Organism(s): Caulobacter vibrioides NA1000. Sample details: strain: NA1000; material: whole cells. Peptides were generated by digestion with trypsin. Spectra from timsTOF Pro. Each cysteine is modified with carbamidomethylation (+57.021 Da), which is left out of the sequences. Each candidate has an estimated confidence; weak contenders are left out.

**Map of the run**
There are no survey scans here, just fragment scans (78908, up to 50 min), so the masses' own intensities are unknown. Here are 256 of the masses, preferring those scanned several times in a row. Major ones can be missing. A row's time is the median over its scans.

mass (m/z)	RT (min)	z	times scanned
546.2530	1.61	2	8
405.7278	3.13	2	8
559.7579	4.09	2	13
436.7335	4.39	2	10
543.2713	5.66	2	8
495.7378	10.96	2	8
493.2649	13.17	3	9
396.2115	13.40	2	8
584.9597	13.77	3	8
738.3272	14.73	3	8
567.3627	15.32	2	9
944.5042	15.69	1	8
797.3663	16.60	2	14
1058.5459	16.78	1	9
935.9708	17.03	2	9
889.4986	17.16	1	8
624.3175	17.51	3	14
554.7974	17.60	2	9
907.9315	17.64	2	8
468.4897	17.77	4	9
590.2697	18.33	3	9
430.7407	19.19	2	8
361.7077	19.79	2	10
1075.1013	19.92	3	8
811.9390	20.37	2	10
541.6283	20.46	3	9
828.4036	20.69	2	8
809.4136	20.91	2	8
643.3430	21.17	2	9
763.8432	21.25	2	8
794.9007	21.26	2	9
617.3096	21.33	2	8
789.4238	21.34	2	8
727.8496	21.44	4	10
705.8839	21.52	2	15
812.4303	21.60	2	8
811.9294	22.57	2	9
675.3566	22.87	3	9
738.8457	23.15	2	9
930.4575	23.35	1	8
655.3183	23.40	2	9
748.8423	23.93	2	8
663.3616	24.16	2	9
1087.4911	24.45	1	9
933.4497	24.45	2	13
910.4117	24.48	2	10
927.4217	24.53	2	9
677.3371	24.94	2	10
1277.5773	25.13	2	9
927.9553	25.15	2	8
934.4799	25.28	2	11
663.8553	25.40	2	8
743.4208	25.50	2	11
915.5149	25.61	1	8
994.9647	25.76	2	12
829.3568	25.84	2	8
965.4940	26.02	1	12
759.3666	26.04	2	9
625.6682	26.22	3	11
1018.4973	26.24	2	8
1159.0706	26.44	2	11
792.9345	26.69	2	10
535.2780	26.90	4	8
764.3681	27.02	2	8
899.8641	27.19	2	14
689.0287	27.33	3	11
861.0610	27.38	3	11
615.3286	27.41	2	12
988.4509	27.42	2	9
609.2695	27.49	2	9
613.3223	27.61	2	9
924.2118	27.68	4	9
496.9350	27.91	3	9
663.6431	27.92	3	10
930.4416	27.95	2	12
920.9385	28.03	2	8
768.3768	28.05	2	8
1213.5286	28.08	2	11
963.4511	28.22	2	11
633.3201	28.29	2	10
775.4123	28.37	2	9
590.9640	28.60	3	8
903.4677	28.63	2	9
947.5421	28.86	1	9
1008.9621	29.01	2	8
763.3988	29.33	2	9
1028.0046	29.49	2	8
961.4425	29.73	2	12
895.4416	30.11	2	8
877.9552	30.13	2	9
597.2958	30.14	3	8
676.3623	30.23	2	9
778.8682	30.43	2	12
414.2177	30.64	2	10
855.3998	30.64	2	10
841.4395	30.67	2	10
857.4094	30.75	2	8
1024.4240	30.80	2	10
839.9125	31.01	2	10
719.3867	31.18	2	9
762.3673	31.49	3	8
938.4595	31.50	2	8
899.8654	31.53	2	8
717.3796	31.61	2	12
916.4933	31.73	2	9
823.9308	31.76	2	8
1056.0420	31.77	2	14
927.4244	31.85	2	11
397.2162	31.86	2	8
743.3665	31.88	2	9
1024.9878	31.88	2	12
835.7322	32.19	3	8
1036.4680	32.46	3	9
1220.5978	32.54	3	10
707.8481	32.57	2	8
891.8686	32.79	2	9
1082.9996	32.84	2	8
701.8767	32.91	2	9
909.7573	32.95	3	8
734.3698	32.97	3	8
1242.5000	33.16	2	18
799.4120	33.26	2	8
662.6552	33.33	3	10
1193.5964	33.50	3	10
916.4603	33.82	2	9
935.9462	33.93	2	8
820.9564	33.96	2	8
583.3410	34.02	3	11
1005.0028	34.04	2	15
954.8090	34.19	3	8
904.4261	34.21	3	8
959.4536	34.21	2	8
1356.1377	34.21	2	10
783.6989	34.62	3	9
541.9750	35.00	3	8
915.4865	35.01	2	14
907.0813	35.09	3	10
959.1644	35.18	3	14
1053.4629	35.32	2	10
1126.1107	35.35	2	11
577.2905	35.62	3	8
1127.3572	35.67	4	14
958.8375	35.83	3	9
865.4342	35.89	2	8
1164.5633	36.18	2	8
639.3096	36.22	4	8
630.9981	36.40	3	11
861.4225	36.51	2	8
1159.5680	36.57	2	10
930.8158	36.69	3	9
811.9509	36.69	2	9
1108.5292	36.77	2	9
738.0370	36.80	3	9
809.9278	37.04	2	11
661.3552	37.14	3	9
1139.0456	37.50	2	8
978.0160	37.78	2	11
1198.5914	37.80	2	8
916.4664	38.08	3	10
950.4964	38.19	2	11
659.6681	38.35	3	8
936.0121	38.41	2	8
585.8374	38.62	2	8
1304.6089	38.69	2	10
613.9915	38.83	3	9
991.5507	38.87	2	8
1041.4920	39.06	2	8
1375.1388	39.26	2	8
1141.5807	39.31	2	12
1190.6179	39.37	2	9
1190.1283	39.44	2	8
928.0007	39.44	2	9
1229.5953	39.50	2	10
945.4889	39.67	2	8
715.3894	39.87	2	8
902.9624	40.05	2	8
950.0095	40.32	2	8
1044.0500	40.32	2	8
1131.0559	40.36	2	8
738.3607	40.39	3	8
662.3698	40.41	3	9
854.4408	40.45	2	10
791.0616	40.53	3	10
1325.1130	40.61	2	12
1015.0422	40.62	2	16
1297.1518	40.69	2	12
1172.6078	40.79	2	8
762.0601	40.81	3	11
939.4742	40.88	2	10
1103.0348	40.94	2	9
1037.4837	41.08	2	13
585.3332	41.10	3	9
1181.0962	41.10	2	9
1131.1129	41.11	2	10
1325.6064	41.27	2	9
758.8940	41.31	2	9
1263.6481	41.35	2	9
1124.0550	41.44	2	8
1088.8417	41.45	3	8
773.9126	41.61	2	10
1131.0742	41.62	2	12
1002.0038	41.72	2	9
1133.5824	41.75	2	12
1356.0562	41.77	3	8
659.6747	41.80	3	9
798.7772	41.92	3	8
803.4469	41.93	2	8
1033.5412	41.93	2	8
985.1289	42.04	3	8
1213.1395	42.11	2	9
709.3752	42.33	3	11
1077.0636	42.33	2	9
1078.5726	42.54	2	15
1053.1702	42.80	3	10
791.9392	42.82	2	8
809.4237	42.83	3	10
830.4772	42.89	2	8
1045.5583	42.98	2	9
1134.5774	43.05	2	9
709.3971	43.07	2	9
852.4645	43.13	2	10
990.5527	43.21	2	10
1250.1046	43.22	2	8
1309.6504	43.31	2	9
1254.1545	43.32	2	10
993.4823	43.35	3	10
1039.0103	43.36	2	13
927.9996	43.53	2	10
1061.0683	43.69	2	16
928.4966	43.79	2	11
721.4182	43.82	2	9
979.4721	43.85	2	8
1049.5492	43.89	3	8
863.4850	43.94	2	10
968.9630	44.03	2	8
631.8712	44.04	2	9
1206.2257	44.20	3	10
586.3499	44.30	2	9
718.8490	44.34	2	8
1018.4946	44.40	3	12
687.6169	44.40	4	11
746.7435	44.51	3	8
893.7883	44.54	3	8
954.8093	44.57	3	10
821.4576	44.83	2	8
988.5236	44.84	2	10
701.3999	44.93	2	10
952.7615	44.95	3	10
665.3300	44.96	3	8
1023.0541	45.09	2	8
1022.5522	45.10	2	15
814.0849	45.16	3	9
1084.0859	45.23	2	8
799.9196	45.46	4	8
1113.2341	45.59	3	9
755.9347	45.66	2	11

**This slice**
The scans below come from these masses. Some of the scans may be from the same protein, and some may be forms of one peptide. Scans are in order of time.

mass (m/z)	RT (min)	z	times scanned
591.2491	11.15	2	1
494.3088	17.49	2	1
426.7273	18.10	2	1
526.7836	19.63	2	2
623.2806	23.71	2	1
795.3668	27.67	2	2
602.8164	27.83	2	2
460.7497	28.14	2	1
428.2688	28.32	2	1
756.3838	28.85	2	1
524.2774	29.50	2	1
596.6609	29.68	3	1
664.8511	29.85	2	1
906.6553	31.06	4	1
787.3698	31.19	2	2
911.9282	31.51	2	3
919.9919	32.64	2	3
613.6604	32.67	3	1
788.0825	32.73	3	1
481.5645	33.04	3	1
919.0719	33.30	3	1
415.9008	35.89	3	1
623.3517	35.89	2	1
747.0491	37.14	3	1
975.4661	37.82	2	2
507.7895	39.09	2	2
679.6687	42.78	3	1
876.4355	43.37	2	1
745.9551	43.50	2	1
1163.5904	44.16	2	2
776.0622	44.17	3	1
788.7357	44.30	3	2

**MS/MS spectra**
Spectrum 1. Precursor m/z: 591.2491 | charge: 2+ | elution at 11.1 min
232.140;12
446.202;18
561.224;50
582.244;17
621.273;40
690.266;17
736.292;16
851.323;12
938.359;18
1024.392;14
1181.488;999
Sequence: SRSDDEMEGR
Match probability: 99%
Runners-up: none close
Source protein: Phosphohydrolase, MutT/nudix family protein (CCNA_02354, A0A0H3CBV5)
Fragment ions: 232.140 -> y2, 446.202 -> b4, 561.224 -> b5, 582.244 -> p-H2O++, 621.273 -> y5, 690.266 -> b6, 736.292 -> y6, 851.323 -> y7, 938.359 -> y8, 1181.488 -> p

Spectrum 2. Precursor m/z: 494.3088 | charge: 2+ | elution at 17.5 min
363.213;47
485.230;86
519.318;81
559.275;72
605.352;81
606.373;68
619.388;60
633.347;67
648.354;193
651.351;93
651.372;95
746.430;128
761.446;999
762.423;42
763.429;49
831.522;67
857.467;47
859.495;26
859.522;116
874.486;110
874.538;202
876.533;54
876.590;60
Sequence: LIKSRGSAR
Match probability: 90%
Runners-up: none close
Source protein: Molecular chaperone DnaJ (CA606_02590, A0A290MGX9)
Fragment ions: 363.213 -> b7-NH3++, 633.347 -> y6, 761.446 -> y7, 874.538 -> y8

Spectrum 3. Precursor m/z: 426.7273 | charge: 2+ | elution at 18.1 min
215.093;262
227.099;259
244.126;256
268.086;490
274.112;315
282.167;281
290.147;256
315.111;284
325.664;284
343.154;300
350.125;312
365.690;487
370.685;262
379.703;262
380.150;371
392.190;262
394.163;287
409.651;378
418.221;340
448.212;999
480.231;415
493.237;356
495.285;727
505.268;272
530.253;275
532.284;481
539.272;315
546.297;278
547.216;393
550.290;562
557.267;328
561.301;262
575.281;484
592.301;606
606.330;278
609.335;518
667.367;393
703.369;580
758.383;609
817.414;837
Sequence: no confident match

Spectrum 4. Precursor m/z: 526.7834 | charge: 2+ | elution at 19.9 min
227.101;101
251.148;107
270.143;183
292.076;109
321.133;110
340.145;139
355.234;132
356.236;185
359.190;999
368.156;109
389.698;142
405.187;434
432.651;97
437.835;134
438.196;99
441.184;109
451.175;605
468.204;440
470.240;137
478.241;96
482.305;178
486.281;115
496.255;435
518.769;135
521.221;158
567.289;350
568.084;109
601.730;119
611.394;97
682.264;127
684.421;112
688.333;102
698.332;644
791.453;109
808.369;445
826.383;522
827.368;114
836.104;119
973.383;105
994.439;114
Sequence: LIQMAHPDK
Match probability: 99%
Runners-up: none close
Source protein: Molecular chaperone DnaJ (CA606_02590, A0A290MGX9)
Fragment ions: 340.145 -> int MAH, 355.234 -> b3, 359.190 -> y3, 405.187 -> y7-NH3++, 468.204 -> int QMAH, 470.240 -> y8++, 478.241 -> y4-H2O, 486.281 -> b4, 496.255 -> y4, 567.289 -> y5, 698.332 -> y6, 808.369 -> y7-H2O, 826.383 -> y7

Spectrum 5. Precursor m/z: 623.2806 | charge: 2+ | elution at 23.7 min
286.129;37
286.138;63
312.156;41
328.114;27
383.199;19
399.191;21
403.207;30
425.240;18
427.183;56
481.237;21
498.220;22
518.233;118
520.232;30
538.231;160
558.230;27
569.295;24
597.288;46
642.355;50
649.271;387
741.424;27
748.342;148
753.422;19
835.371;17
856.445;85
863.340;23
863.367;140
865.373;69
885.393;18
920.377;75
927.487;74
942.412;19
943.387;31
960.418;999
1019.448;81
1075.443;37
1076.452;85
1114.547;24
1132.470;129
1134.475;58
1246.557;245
Sequence: IGDPDVMDNNR
Match probability: 99%
Runners-up: none close
Source protein: Glycosyltransferase family 99 protein WbsX (CCNA_00669, A0A0H3C4C1)
Fragment ions: 286.138 -> b3, 312.156 -> int PDV, 328.114 -> int DPD, 383.199 -> b4, 403.207 -> y3, 427.183 -> int DPDV, 498.220 -> b5, 518.233 -> y4, 538.231 -> y9++, 558.230 -> y10-NH3++, 569.295 -> a6, 597.288 -> b6, 649.271 -> y5, 748.342 -> y6, 863.367 -> y7, 942.412 -> y8-H2O, 943.387 -> y8-NH3, 960.418 -> y8, 1075.443 -> y9, 1132.470 -> y10

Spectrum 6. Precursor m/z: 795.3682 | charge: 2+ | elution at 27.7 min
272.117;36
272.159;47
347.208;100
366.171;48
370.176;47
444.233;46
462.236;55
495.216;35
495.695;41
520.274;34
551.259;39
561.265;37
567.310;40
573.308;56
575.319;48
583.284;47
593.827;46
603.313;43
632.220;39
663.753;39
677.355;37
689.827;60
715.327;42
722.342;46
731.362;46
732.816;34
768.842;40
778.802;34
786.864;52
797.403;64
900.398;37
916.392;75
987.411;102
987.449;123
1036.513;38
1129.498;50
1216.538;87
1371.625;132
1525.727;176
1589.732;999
Sequence: FAGVDLASDHDM[+15.9949]PAK
Match probability: 90%
Runners-up: none close
Source protein: Phosphohydrolase, MutT/nudix family protein (CCNA_02354, A0A0H3CBV5)
Fragment ions: 462.236 -> y4, 575.319 -> a6, 603.313 -> b6, 786.864 -> p-NH3++, 916.392 -> y8, 987.411 -> y9, 1371.625 -> y13, 1589.732 -> p

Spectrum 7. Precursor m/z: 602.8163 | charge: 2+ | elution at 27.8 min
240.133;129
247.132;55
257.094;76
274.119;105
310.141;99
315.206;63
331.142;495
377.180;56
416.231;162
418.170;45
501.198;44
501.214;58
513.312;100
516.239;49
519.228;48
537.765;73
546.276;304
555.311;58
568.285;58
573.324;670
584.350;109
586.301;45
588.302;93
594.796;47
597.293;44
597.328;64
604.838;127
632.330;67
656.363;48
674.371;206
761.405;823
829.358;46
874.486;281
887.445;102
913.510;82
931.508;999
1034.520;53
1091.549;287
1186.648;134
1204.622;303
Sequence: ICGLSTPETVK
Match probability: 99%
Runners-up: none close
Source protein: N-(5'-phosphoribosyl)anthranilate isomerase (trpF, P12289)
Fragment ions: 274.119 -> b2, 331.142 -> b3, 537.765 -> y10-NH3++, 546.276 -> y10++, 555.311 -> y5-H2O, 573.324 -> y5, 656.363 -> y6-H2O, 674.371 -> y6, 761.405 -> y7, 874.486 -> y8, 931.508 -> y9, 1091.549 -> y10, 1204.622 -> p

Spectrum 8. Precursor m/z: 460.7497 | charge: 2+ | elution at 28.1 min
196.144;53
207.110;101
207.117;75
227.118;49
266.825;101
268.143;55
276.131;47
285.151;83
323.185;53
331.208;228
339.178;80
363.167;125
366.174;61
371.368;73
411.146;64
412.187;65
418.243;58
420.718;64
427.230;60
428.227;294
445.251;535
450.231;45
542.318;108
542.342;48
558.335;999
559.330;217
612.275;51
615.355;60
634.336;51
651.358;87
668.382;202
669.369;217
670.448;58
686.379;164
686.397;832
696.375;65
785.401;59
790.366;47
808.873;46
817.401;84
Sequence: SFQLNGVR
Match probability: 99%
Runners-up: none close
Source protein: Glycosyltransferase family 99 protein WbsX (CCNA_00669, A0A0H3C4C1)
Fragment ions: 207.110 -> a2, 276.131 -> int FQ, 331.208 -> y3, 363.167 -> b3, 428.227 -> y4-NH3, 445.251 -> y4, 558.335 -> y5, 669.369 -> y6-NH3, 686.397 -> y6

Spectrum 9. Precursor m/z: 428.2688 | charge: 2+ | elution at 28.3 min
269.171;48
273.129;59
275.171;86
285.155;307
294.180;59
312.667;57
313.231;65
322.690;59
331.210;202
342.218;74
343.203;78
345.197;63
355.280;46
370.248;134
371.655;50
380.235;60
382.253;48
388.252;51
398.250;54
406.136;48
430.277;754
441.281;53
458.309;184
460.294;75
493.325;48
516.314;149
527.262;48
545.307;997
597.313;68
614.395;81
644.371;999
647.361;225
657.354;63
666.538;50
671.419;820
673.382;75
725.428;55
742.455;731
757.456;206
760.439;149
Sequence: none found

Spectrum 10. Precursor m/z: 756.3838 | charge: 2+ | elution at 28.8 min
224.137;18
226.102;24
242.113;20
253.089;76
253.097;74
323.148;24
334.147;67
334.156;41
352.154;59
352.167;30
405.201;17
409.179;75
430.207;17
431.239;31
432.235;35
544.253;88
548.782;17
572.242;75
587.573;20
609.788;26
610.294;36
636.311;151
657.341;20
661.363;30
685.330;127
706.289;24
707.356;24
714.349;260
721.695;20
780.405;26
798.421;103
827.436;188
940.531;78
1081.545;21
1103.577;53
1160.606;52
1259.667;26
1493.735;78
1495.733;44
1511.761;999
Sequence: HDVGYILPADGQAR
Match probability: 99%
Runners-up: none close
Source protein: Lipopolysaccharide biosynthesis protein (CCNA_00667, A0A0H3C6B7)
Fragment ions: 253.097 -> b2, 334.147 -> b3-H2O, 352.167 -> b3, 409.179 -> b4, 431.239 -> y4, 544.253 -> a5, 572.242 -> b5, 685.330 -> b6, 714.349 -> y7, 780.405 -> b7-H2O, 798.421 -> b7, 827.436 -> y8, 940.531 -> y9, 1081.545 -> b10, 1103.577 -> y10, 1160.606 -> y11, 1259.667 -> y12, 1511.761 -> p

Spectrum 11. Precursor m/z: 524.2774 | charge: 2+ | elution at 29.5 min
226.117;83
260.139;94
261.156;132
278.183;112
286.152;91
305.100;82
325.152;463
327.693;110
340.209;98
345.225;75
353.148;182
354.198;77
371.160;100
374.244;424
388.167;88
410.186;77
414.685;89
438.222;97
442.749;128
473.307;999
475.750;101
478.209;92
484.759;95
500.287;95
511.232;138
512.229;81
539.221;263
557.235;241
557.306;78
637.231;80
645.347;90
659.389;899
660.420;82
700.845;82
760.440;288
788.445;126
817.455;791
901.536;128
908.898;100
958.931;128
Sequence: ETGTWVLNK
Match probability: 99%
Runners-up: none close
Source protein: 2-nitropropane dioxygenase family protein (CCNA_01641, A0A0H3C7X3)
Fragment ions: 261.156 -> y2, 371.160 -> b4-H2O, 374.244 -> y3, 473.307 -> y4, 500.287 -> int TWVL, 557.235 -> b5-H2O, 659.389 -> y5, 760.440 -> y6, 817.455 -> y7

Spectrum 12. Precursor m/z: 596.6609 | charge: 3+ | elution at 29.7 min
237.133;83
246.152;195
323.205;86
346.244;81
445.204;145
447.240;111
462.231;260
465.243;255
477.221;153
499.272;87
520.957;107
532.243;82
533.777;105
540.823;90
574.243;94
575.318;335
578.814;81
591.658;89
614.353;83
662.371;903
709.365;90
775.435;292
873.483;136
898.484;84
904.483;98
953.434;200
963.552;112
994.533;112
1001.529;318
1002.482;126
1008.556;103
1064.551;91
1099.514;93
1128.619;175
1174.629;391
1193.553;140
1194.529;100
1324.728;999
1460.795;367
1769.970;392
Sequence: EVVHPPKPELSLSEAR
Match probability: 99%
Runners-up: none close
Source protein: Molecular chaperone DnaJ (CA606_02590, A0A290MGX9)
Fragment ions: 445.204 -> y4-NH3, 447.240 -> b4-H2O, 462.231 -> y4, 465.243 -> b4, 575.318 -> y5, 662.371 -> y12++, 775.435 -> y7, 904.483 -> y8, 1001.529 -> y9, 1460.795 -> y13

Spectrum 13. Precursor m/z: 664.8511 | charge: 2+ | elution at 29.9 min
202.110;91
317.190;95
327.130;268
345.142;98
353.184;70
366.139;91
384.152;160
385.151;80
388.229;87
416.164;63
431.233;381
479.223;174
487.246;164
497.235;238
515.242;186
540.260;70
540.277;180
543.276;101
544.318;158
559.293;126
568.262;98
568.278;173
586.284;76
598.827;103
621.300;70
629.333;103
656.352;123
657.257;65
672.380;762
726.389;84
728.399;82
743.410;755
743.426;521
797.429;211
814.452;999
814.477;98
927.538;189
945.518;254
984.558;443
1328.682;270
Sequence: GGTEGLAAQLNAAR
Match probability: 99%
Runners-up: none close
Source protein: Molecular chaperone DnaJ (CA606_02590, A0A290MGX9)
Fragment ions: 317.190 -> y3, 327.130 -> b4-H2O, 345.142 -> b4, 384.152 -> b5-H2O, 431.233 -> y4, 497.235 -> b6-H2O, 515.242 -> b6, 544.318 -> y5, 568.278 -> b7-H2O, 586.284 -> b7, 598.827 -> y12-H2O++, 672.380 -> y6, 726.389 -> y7-NH3, 743.410 -> y7, 797.429 -> y8-NH3, 814.452 -> y8, 927.538 -> y9, 984.558 -> y10, 1328.682 -> p

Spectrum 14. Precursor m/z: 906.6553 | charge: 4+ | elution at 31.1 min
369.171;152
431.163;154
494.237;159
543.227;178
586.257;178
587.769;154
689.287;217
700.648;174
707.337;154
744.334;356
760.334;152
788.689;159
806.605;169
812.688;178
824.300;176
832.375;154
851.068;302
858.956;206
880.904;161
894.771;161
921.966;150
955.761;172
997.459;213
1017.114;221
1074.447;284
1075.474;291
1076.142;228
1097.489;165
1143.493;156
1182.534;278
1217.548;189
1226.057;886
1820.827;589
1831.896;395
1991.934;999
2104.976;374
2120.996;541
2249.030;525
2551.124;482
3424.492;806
Sequence: SLAECQAANEVSDEQCATSWATAQKDDAEKGPR
Match probability: 90%
Runners-up: none close
Source protein: Conserved hypothetical membrane protein (CCNA_02451, A0A0H3CAP1)
Fragment ions: 543.227 -> b5-H2O, 689.287 -> b6, 707.337 -> y19+++, 760.334 -> b7, 788.689 -> y21+++, 1074.447 -> b10, 1182.534 -> y21++, 1217.548 -> y22-NH3++, 1226.057 -> y22++, 1831.896 -> y17, 1991.934 -> y18, 2249.030 -> y20

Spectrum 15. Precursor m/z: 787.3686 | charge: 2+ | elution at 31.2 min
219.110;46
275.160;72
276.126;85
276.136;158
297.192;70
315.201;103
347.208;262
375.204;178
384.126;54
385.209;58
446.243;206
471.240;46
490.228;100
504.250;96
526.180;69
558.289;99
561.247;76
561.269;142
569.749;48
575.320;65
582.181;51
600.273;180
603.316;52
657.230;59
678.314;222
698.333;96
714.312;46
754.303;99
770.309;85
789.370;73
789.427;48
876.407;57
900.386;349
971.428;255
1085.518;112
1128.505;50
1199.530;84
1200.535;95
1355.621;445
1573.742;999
Against scan 6, the neutral mass is about 16.00 Da lighter. The peaks in common include that scan's b6. Shifted by that mass: scan 6's y4 to 446.243, y8 to 900.386, y9 to 971.428, y13 to 1355.621.
Sequence: FAGVDLASDHDMPAK
Match probability: 99%
Runners-up: none close
Source protein: Phosphohydrolase, MutT/nudix family protein (CCNA_02354, A0A0H3CBV5)
Fragment ions: 219.110 -> b2, 276.136 -> b3, 297.192 -> y3-H2O, 315.201 -> y3, 347.208 -> a4, 375.204 -> b4, 385.209 -> int GVDL, 446.243 -> y4, 490.228 -> b5, 561.269 -> y5, 575.320 -> a6, 600.273 -> y11++, 603.316 -> b6, 678.314 -> y13++, 698.333 -> y6, 714.312 -> b14++, 876.407 -> b9, 900.386 -> y8, 971.428 -> y9, 1128.505 -> b11, 1199.530 -> y11, 1200.535 -> y11 isotope, 1355.621 -> y13

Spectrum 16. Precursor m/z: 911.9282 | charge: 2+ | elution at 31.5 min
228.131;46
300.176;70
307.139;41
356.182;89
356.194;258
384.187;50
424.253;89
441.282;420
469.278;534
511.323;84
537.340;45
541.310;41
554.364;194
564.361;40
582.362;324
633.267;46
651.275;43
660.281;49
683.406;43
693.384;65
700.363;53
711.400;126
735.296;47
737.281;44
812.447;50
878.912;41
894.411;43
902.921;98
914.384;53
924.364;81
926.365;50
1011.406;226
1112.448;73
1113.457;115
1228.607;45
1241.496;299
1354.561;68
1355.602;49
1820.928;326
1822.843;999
Sequence: AGGLGIIETSSGETENCK
Match probability: 90%
Runners-up: none close
Source protein: 2-nitropropane dioxygenase family protein (CCNA_01641, A0A0H3C7X3)
Fragment ions: 307.139 -> y2, 356.194 -> b5, 441.282 -> a6, 469.278 -> b6, 554.364 -> a7, 564.361 -> b7-H2O, 582.362 -> b7, 633.267 -> y5-H2O, 651.275 -> y5, 683.406 -> a8, 693.384 -> b8-H2O, 711.400 -> b8, 812.447 -> b9, 902.921 -> p-H2O++, 924.364 -> y8, 1011.406 -> y9, 1112.448 -> y10, 1241.496 -> y11, 1354.561 -> y12, 1822.843 -> p

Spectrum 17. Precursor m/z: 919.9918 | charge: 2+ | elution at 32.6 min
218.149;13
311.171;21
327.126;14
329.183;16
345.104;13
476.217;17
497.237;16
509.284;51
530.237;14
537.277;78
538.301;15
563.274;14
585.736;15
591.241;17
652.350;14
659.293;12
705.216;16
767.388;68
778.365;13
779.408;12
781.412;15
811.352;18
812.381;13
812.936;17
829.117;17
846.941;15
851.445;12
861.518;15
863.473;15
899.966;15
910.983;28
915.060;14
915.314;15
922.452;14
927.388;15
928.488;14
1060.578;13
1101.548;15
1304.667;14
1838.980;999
Sequence: LTNAHPIIAEAQSQFAK
Match probability: 90%
Runners-up: none close
Source protein: Glycosyltransferase family 99 protein WbsX (CCNA_00669, A0A0H3C4C1)
Fragment ions: 218.149 -> y2, 311.171 -> b3-H2O, 329.183 -> b3, 509.284 -> a5, 537.277 -> b5, 563.274 -> y5-NH3, 779.408 -> y7, 812.936 -> y15++, 846.941 -> b16++, 910.983 -> p-H2O++, 1060.578 -> b10, 1838.980 -> p

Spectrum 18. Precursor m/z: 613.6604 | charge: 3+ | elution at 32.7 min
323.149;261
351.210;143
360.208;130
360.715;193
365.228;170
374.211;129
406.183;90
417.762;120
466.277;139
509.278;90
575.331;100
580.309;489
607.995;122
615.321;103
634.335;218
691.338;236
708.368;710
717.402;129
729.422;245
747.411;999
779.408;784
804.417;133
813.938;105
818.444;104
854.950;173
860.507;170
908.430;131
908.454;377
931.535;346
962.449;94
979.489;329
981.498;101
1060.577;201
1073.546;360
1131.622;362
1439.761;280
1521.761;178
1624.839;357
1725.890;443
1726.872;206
Sequence: LTNAHPIIAEAQSQFAK
Match probability: 99%
Runners-up: none close
Source protein: Glycosyltransferase family 99 protein WbsX (CCNA_00669, A0A0H3C4C1)
Fragment ions: 374.211 -> b7++, 466.277 -> b9++, 580.309 -> y5, 607.995 -> p-NH3+++, 634.335 -> b6, 691.338 -> y6-NH3, 708.368 -> y6, 747.411 -> b7, 779.408 -> y7, 804.417 -> y15-NH3++, 854.950 -> y16-NH3++, 860.507 -> b8, 908.454 -> y8, 931.535 -> b9, 962.449 -> y9-NH3, 979.489 -> y9, 1060.577 -> b10, 1131.622 -> b11, 1439.761 -> y13, 1624.839 -> y15, 1725.890 -> y16

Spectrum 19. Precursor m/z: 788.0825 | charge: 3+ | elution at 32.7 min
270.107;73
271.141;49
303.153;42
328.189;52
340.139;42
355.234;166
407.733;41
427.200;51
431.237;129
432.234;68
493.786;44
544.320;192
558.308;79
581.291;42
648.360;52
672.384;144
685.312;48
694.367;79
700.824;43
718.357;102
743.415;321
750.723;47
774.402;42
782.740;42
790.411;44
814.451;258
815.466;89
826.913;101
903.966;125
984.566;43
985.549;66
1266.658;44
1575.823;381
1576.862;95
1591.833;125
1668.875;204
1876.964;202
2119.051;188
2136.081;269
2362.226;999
Compared with scan 13, the neutral mass is about 1033.54 Da heavier. The peaks in common include scan 13's y4, y5, y6, y7, y8 and y10.
Sequence: LIQMAHPDKGGTEGLAAQLNAAR
Match probability: 99%
Runners-up: none close
Source protein: Molecular chaperone DnaJ (CA606_02590, A0A290MGX9)
Fragment ions: 271.141 -> int AAQ, 355.234 -> b3, 407.733 -> y8++, 431.237 -> y4, 544.320 -> y5, 672.384 -> y6, 694.367 -> b6, 718.357 -> b14++, 743.415 -> y7, 774.402 -> b7-NH3, 814.451 -> y8, 984.566 -> y10, 1668.875 -> y17, 1876.964 -> y19, 2119.051 -> y21-NH3, 2136.081 -> y21, 2362.226 -> p

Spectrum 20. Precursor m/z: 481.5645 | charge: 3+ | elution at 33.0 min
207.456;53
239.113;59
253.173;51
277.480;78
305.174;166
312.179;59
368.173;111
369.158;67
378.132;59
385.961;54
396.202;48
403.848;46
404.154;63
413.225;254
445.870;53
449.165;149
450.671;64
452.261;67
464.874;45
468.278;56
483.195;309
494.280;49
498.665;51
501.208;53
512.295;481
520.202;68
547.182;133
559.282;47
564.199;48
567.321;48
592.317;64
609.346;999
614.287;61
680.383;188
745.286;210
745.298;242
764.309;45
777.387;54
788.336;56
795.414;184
Sequence: QAWDFDAPVTHR
Match probability: 99%
Runners-up: none close
Source protein: Lipopolysaccharide biosynthesis protein (CCNA_00667, A0A0H3C6B7)
Fragment ions: 239.113 -> int TH, 305.174 -> y5++, 312.179 -> y2, 368.173 -> b3-H2O, 369.158 -> b3-NH3, 378.132 -> int DFD, 396.202 -> y3-NH3, 413.225 -> y3, 449.165 -> int DFDA, 483.195 -> b4-H2O, 494.280 -> y4-H2O, 501.208 -> b4, 512.295 -> y4, 592.317 -> y5-NH3, 609.346 -> y5, 680.383 -> y6, 745.298 -> b6-H2O, 795.414 -> y7

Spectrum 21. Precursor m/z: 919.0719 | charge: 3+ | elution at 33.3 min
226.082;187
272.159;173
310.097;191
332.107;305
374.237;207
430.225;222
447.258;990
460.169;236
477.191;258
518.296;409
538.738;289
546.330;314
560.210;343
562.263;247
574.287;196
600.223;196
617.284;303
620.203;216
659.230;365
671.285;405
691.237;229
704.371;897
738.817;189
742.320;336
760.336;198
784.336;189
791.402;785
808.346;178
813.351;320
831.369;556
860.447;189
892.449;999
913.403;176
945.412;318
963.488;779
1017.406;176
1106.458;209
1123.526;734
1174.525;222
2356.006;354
Against scan 14, the neutral mass is about 868.40 Da lighter. Recurring here: that scan's b7. Shifted by that mass: scan 14's y17 to 963.488 (y9 here), y18 to 1123.526 (y10 here).
Sequence: SLAECQAANEVSDEQCATSWATAQK
Match probability: 90%
Runners-up: none close
Source protein: Conserved hypothetical membrane protein (CCNA_02451, A0A0H3CAP1)
Fragment ions: 272.159 -> b3, 332.107 -> int SDE, 430.225 -> y4-NH3, 447.258 -> y4, 460.169 -> int SDEQ, 518.296 -> y5, 562.263 -> y10++, 617.284 -> y11-H2O++, 671.285 -> b6-H2O, 704.371 -> y6, 742.320 -> b7-H2O, 760.336 -> b7, 791.402 -> y7, 813.351 -> b8-H2O, 831.369 -> b8, 892.449 -> y8, 913.403 -> p-NH3+++, 945.412 -> b9, 963.488 -> y9, 1123.526 -> y10

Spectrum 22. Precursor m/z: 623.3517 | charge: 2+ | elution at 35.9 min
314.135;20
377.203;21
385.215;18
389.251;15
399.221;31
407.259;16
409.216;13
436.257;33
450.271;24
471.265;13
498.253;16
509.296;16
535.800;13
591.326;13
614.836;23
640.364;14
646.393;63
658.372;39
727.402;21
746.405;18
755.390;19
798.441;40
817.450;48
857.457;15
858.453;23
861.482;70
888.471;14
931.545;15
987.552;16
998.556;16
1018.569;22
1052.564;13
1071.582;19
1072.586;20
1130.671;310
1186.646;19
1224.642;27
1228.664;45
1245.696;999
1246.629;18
Sequence: DIRPFVETLR
Match probability: 99%
Runners-up: none close
Source protein: Glycosyltransferase family 99 protein WbsX (CCNA_00669, A0A0H3C4C1)
Fragment ions: 385.215 -> b3, 389.251 -> y3, 509.296 -> y8++, 614.836 -> p-NH3++, 857.457 -> b7, 861.482 -> y7, 1071.582 -> b9, 1072.586 -> b9 isotope, 1130.671 -> y9, 1245.696 -> p

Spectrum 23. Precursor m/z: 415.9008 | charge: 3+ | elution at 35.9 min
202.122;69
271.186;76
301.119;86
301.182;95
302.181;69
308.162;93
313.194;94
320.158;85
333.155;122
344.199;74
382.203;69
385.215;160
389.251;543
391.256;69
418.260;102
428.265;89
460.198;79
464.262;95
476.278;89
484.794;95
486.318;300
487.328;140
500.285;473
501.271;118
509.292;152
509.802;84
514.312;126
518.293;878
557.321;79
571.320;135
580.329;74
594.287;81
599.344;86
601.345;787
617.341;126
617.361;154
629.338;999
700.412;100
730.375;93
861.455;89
Same neutral mass as scan 22, at another charge and at about the same time. Shared peaks include scan 22's b3, y3 and y8++.
Sequence: DIRPFVETLR
Match probability: 90%
Runners-up: none close
Source protein: Glycosyltransferase family 99 protein WbsX (CCNA_00669, A0A0H3C4C1)
Fragment ions: 344.199 -> int PFV, 385.215 -> b3, 389.251 -> y3, 464.262 -> b4-H2O, 500.285 -> y4-H2O, 501.271 -> y4-NH3, 509.292 -> y8++, 514.312 -> int IRPF, 518.293 -> y4, 557.321 -> y9-NH3++, 599.344 -> y5-H2O, 601.345 -> a5, 617.361 -> y5, 629.338 -> b5

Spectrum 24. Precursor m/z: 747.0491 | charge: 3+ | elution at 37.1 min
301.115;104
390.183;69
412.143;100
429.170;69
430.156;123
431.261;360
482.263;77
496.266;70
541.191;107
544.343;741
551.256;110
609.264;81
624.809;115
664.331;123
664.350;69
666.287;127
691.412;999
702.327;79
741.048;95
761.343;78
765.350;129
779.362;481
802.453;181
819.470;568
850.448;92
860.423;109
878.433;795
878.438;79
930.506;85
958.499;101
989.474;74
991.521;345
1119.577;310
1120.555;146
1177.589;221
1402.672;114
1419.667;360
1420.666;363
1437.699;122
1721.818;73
Sequence: no reliable match

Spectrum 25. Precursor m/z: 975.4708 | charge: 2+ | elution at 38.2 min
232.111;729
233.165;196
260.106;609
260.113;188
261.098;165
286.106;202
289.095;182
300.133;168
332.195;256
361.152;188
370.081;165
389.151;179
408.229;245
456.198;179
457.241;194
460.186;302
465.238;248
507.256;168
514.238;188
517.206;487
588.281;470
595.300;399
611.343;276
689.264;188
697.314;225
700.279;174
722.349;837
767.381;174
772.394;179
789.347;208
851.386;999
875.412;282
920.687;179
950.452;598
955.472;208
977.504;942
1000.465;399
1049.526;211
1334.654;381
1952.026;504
Sequence: CVEAGVDGLVVEGAEGGGFK
Match probability: 99%
Runners-up: none close
Source protein: 2-nitropropane dioxygenase family protein (CCNA_01641, A0A0H3C7X3)
Fragment ions: 232.111 -> a2, 260.106 -> b2, 361.152 -> a3, 389.151 -> b3, 408.229 -> y4, 460.186 -> b4, 465.238 -> y5, 517.206 -> b5, 722.349 -> y8, 772.394 -> y17-H2O++, 851.386 -> y9, 950.452 -> y10, 1000.465 -> b10, 1049.526 -> y11, 1334.654 -> y14

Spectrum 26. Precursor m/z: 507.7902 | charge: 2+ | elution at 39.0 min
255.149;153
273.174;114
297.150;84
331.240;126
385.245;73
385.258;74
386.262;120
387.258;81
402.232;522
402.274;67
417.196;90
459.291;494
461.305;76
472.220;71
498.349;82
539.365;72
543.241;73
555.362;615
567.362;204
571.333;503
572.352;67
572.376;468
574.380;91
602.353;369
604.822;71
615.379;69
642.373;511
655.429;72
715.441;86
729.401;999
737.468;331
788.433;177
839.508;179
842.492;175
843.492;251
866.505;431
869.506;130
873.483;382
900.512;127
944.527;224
Sequence: TALSAWLPR
Match probability: 99%
Runners-up: none close
Source protein: Glycosyltransferase family 99 protein WbsX (CCNA_00669, A0A0H3C4C1)
Fragment ions: 255.149 -> y2-NH3, 385.258 -> y3, 571.333 -> y4, 642.373 -> y5, 729.401 -> y6, 842.492 -> y7
Apparently also in the isolation window: AADWLGALAK [z=2] - 402.274 -> y4, 459.291 -> y5, 572.376 -> y6, 873.483 -> y8, 944.527 -> y9

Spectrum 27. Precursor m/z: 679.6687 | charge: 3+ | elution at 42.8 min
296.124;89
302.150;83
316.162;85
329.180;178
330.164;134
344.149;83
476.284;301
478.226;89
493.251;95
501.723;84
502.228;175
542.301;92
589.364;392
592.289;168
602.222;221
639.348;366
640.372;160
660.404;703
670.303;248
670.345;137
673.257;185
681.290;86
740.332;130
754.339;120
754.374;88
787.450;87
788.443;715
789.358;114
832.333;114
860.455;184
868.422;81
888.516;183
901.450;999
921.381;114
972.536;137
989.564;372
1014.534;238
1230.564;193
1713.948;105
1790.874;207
Sequence: LDPSEGACAFTVEALTVTR
Match probability: 90%
Runners-up: none close
Source protein: Glycosyltransferase family 99 protein WbsX (CCNA_00669, A0A0H3C4C1)
Fragment ions: 330.164 -> int TVE, 476.284 -> y4, 589.364 -> y5, 602.222 -> int PSEGAC, 660.404 -> y6, 670.303 -> b7, 888.516 -> y8, 972.536 -> y9-NH3, 989.564 -> y9, 1790.874 -> y17-H2O
Apparently also in the isolation window: GASGALFDPTFFK [z=2] - 542.301 -> y4, 639.348 -> y5, 754.374 -> y6, 901.450 -> y7, 1014.534 -> y8

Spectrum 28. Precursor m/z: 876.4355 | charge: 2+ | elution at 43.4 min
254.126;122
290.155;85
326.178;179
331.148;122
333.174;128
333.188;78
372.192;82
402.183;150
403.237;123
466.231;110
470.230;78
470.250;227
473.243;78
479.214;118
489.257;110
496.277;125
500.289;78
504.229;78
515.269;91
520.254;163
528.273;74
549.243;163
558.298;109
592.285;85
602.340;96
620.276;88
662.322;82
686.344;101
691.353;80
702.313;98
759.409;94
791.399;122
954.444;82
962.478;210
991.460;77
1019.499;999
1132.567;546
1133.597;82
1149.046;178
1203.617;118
Sequence: GMAAAFALGAEAVQMGTR
Match probability: 99%
Runners-up: none close
Source protein: 2-nitropropane dioxygenase family protein (CCNA_01641, A0A0H3C7X3)
Fragment ions: 331.148 -> b4, 333.188 -> y3, 402.183 -> b5, 403.237 -> int AFAL, 549.243 -> b6, 592.285 -> y5, 620.276 -> b7, 691.353 -> y6, 962.478 -> y9, 1019.499 -> y10, 1132.567 -> y11, 1203.617 -> y12

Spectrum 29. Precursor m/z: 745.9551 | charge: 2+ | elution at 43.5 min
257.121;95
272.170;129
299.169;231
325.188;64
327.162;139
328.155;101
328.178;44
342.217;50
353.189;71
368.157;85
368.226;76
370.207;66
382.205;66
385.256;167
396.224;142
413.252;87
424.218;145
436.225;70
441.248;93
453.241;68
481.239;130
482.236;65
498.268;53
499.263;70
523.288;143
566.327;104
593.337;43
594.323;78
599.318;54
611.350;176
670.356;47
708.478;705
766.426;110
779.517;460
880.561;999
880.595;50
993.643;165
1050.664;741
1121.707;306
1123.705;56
Sequence: ALNAAGITAPLLLPR
Match probability: 99%
Runners-up: none close
Source protein: Lipopolysaccharide biosynthesis protein (CCNA_00667, A0A0H3C6B7)
Fragment ions: 272.170 -> y2, 299.169 -> b3, 353.189 -> b4-NH3, 368.226 -> y3-NH3, 370.207 -> b4, 385.256 -> y3, 413.252 -> a5, 424.218 -> b5-NH3, 441.248 -> b5, 481.239 -> b6-NH3, 498.268 -> b6, 593.337 -> b7-H2O, 594.323 -> b7-NH3, 611.350 -> b7, 708.478 -> y6, 779.517 -> y7, 880.561 -> y8, 993.643 -> y9, 1050.664 -> y10, 1121.707 -> y11

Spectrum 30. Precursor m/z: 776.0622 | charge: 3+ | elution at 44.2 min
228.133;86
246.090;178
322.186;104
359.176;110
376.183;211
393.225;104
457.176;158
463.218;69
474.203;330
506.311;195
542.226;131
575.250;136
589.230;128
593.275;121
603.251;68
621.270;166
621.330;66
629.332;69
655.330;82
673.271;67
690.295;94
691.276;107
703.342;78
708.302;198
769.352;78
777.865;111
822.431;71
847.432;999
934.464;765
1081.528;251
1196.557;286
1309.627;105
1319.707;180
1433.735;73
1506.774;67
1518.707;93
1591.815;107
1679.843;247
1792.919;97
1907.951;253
Sequence: ASFIDLSSADLSPLSGALHGPDR
Match probability: 60%
Runners-up: none close
Source protein: Lipopolysaccharide biosynthesis protein (CCNA_00667, A0A0H3C6B7), if the peptide is right
Fragment ions: 629.332 -> b6-H2O, 822.431 -> y8, 1319.707 -> y13, 1679.843 -> y17, 1792.919 -> y18, 1907.951 -> y19

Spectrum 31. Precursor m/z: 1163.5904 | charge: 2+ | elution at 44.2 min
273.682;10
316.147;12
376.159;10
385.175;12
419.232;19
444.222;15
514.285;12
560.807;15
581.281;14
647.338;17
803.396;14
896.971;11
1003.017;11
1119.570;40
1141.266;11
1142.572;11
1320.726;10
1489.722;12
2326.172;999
Sequence: ASFIDLSSADLSPLSGALHGPDR
Match probability: 90%
Runners-up: none close
Source protein: Lipopolysaccharide biosynthesis protein (CCNA_00667, A0A0H3C6B7)
Fragment ions: 419.232 -> b4, 444.222 -> y4, 581.281 -> y5, 647.338 -> b6, 803.396 -> b8-H2O, 896.971 -> y18++, 1119.570 -> y11, 2326.172 -> p

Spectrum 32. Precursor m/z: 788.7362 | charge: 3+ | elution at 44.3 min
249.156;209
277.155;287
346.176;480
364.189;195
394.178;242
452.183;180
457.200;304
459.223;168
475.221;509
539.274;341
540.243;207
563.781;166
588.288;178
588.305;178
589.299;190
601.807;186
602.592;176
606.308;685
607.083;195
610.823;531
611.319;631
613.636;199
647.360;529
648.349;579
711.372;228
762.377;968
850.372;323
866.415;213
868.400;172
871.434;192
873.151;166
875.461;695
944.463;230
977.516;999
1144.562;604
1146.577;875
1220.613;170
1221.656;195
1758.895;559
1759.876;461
Sequence: LYSIEPQANQPFTIDPVEFR
Match probability: 90%
Runners-up: none close
Source protein: Lipopolysaccharide biosynthesis protein (CCNA_00667, A0A0H3C6B7)
Fragment ions: 249.156 -> a2, 277.155 -> b2, 346.176 -> b3-H2O, 364.189 -> b3, 588.305 -> b5-H2O, 601.807 -> y10-H2O++, 606.308 -> b5, 610.823 -> y10++, 611.319 -> y10++ isotope, 647.360 -> y5, 762.377 -> y6, 871.434 -> y15-NH3++, 875.461 -> y7, 944.463 -> y16++, 1144.562 -> b10, 1220.613 -> y10, 1758.895 -> y15

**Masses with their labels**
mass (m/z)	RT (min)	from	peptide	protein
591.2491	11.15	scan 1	SRSDDEMEGR	Phosphohydrolase, MutT/nudix family protein (A0A0H3CBV5)
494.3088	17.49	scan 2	LIKSRGSAR	Molecular chaperone DnaJ (A0A290MGX9)
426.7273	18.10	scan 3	no label	-
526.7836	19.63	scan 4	LIQMAHPDK	Molecular chaperone DnaJ (A0A290MGX9)
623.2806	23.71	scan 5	IGDPDVMDNNR	Glycosyltransferase family 99 protein WbsX (A0A0H3C4C1)
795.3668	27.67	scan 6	FAGVDLASDHDM[+15.9949]PAK	Phosphohydrolase, MutT/nudix family protein (A0A0H3CBV5)
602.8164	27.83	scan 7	ICGLSTPETVK	trpF
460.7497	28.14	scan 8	SFQLNGVR	Glycosyltransferase family 99 protein WbsX (A0A0H3C4C1)
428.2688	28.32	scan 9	no label	-
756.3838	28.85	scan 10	HDVGYILPADGQAR	Lipopolysaccharide biosynthesis protein (A0A0H3C6B7)
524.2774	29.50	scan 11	ETGTWVLNK	2-nitropropane dioxygenase family protein (A0A0H3C7X3)
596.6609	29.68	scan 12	EVVHPPKPELSLSEAR	Molecular chaperone DnaJ (A0A290MGX9)
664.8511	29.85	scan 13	GGTEGLAAQLNAAR	Molecular chaperone DnaJ (A0A290MGX9)
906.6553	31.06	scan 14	SLAECQAANEVSDEQCATSWATAQKDDAEKGPR	Conserved hypothetical membrane protein (A0A0H3CAP1)
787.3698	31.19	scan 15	FAGVDLASDHDMPAK	Phosphohydrolase, MutT/nudix family protein (A0A0H3CBV5)
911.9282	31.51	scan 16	AGGLGIIETSSGETENCK	2-nitropropane dioxygenase family protein (A0A0H3C7X3)
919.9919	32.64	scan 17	LTNAHPIIAEAQSQFAK	Glycosyltransferase family 99 protein WbsX (A0A0H3C4C1)
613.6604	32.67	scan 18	LTNAHPIIAEAQSQFAK	Glycosyltransferase family 99 protein WbsX (A0A0H3C4C1)
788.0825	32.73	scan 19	LIQMAHPDKGGTEGLAAQLNAAR	Molecular chaperone DnaJ (A0A290MGX9)
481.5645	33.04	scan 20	QAWDFDAPVTHR	Lipopolysaccharide biosynthesis protein (A0A0H3C6B7)
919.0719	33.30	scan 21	SLAECQAANEVSDEQCATSWATAQK	Conserved hypothetical membrane protein (A0A0H3CAP1)
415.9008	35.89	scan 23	DIRPFVETLR	Glycosyltransferase family 99 protein WbsX (A0A0H3C4C1)
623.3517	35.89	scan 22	DIRPFVETLR	Glycosyltransferase family 99 protein WbsX (A0A0H3C4C1)
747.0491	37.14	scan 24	no label	-
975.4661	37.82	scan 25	CVEAGVDGLVVEGAEGGGFK	2-nitropropane dioxygenase family protein (A0A0H3C7X3)
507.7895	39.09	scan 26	TALSAWLPR	Glycosyltransferase family 99 protein WbsX (A0A0H3C4C1)
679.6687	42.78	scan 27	LDPSEGACAFTVEALTVTR	Glycosyltransferase family 99 protein WbsX (A0A0H3C4C1)
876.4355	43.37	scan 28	GMAAAFALGAEAVQMGTR	2-nitropropane dioxygenase family protein (A0A0H3C7X3)
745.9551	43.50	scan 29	ALNAAGITAPLLLPR	Lipopolysaccharide biosynthesis protein (A0A0H3C6B7)
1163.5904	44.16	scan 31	ASFIDLSSADLSPLSGALHGPDR	Lipopolysaccharide biosynthesis protein (A0A0H3C6B7)
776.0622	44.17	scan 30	ASFIDLSSADLSPLSGALHGPDR (uncertain)	Lipopolysaccharide biosynthesis protein (A0A0H3C6B7), if the peptide is right
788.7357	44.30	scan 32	LYSIEPQANQPFTIDPVEFR	Lipopolysaccharide biosynthesis protein (A0A0H3C6B7)

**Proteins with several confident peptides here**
- Scans 1, 6 and 15: 2 peptides of Phosphohydrolase, MutT/nudix family protein (CCNA_02354, A0A0H3CBV5). These scans cover residues 5-14 and 148-162 of its 187 residues.
- Scans 2, 4, 12, 13 and 19: 5 peptides of Molecular chaperone DnaJ (CA606_02590, A0A290MGX9). These scans cover residues 78-93, 114-136 and 139-147 of its 150 residues.
- Scans 5, 8, 17, 18, 22, 23, 26 and 27: 6 peptides of Glycosyltransferase family 99 protein WbsX (CCNA_00669, A0A0H3C4C1). These scans cover residues 103-129, 562-587, 653-662 and 728-738 of its 818 residues.
- Scans 10, 20, 29, 31 and 32: 5 peptides of Lipopolysaccharide biosynthesis protein (CCNA_00667, A0A0H3C6B7). These scans cover residues 2-24, 110-121, 151-165 and 328-361 of its 394 residues. Scan 30 may belong here too.
- Scans 11, 16, 25 and 28: 4 peptides of 2-nitropropane dioxygenase family protein (CCNA_01641, A0A0H3C7X3). These scans cover residues 35-52, 125-144, 177-194 and 216-224 of its 311 residues.
- Scans 14 and 21: 2 peptides of Conserved hypothetical membrane protein (CCNA_02451, A0A0H3CAP1). These scans cover residues 52-84 of its 214 residues.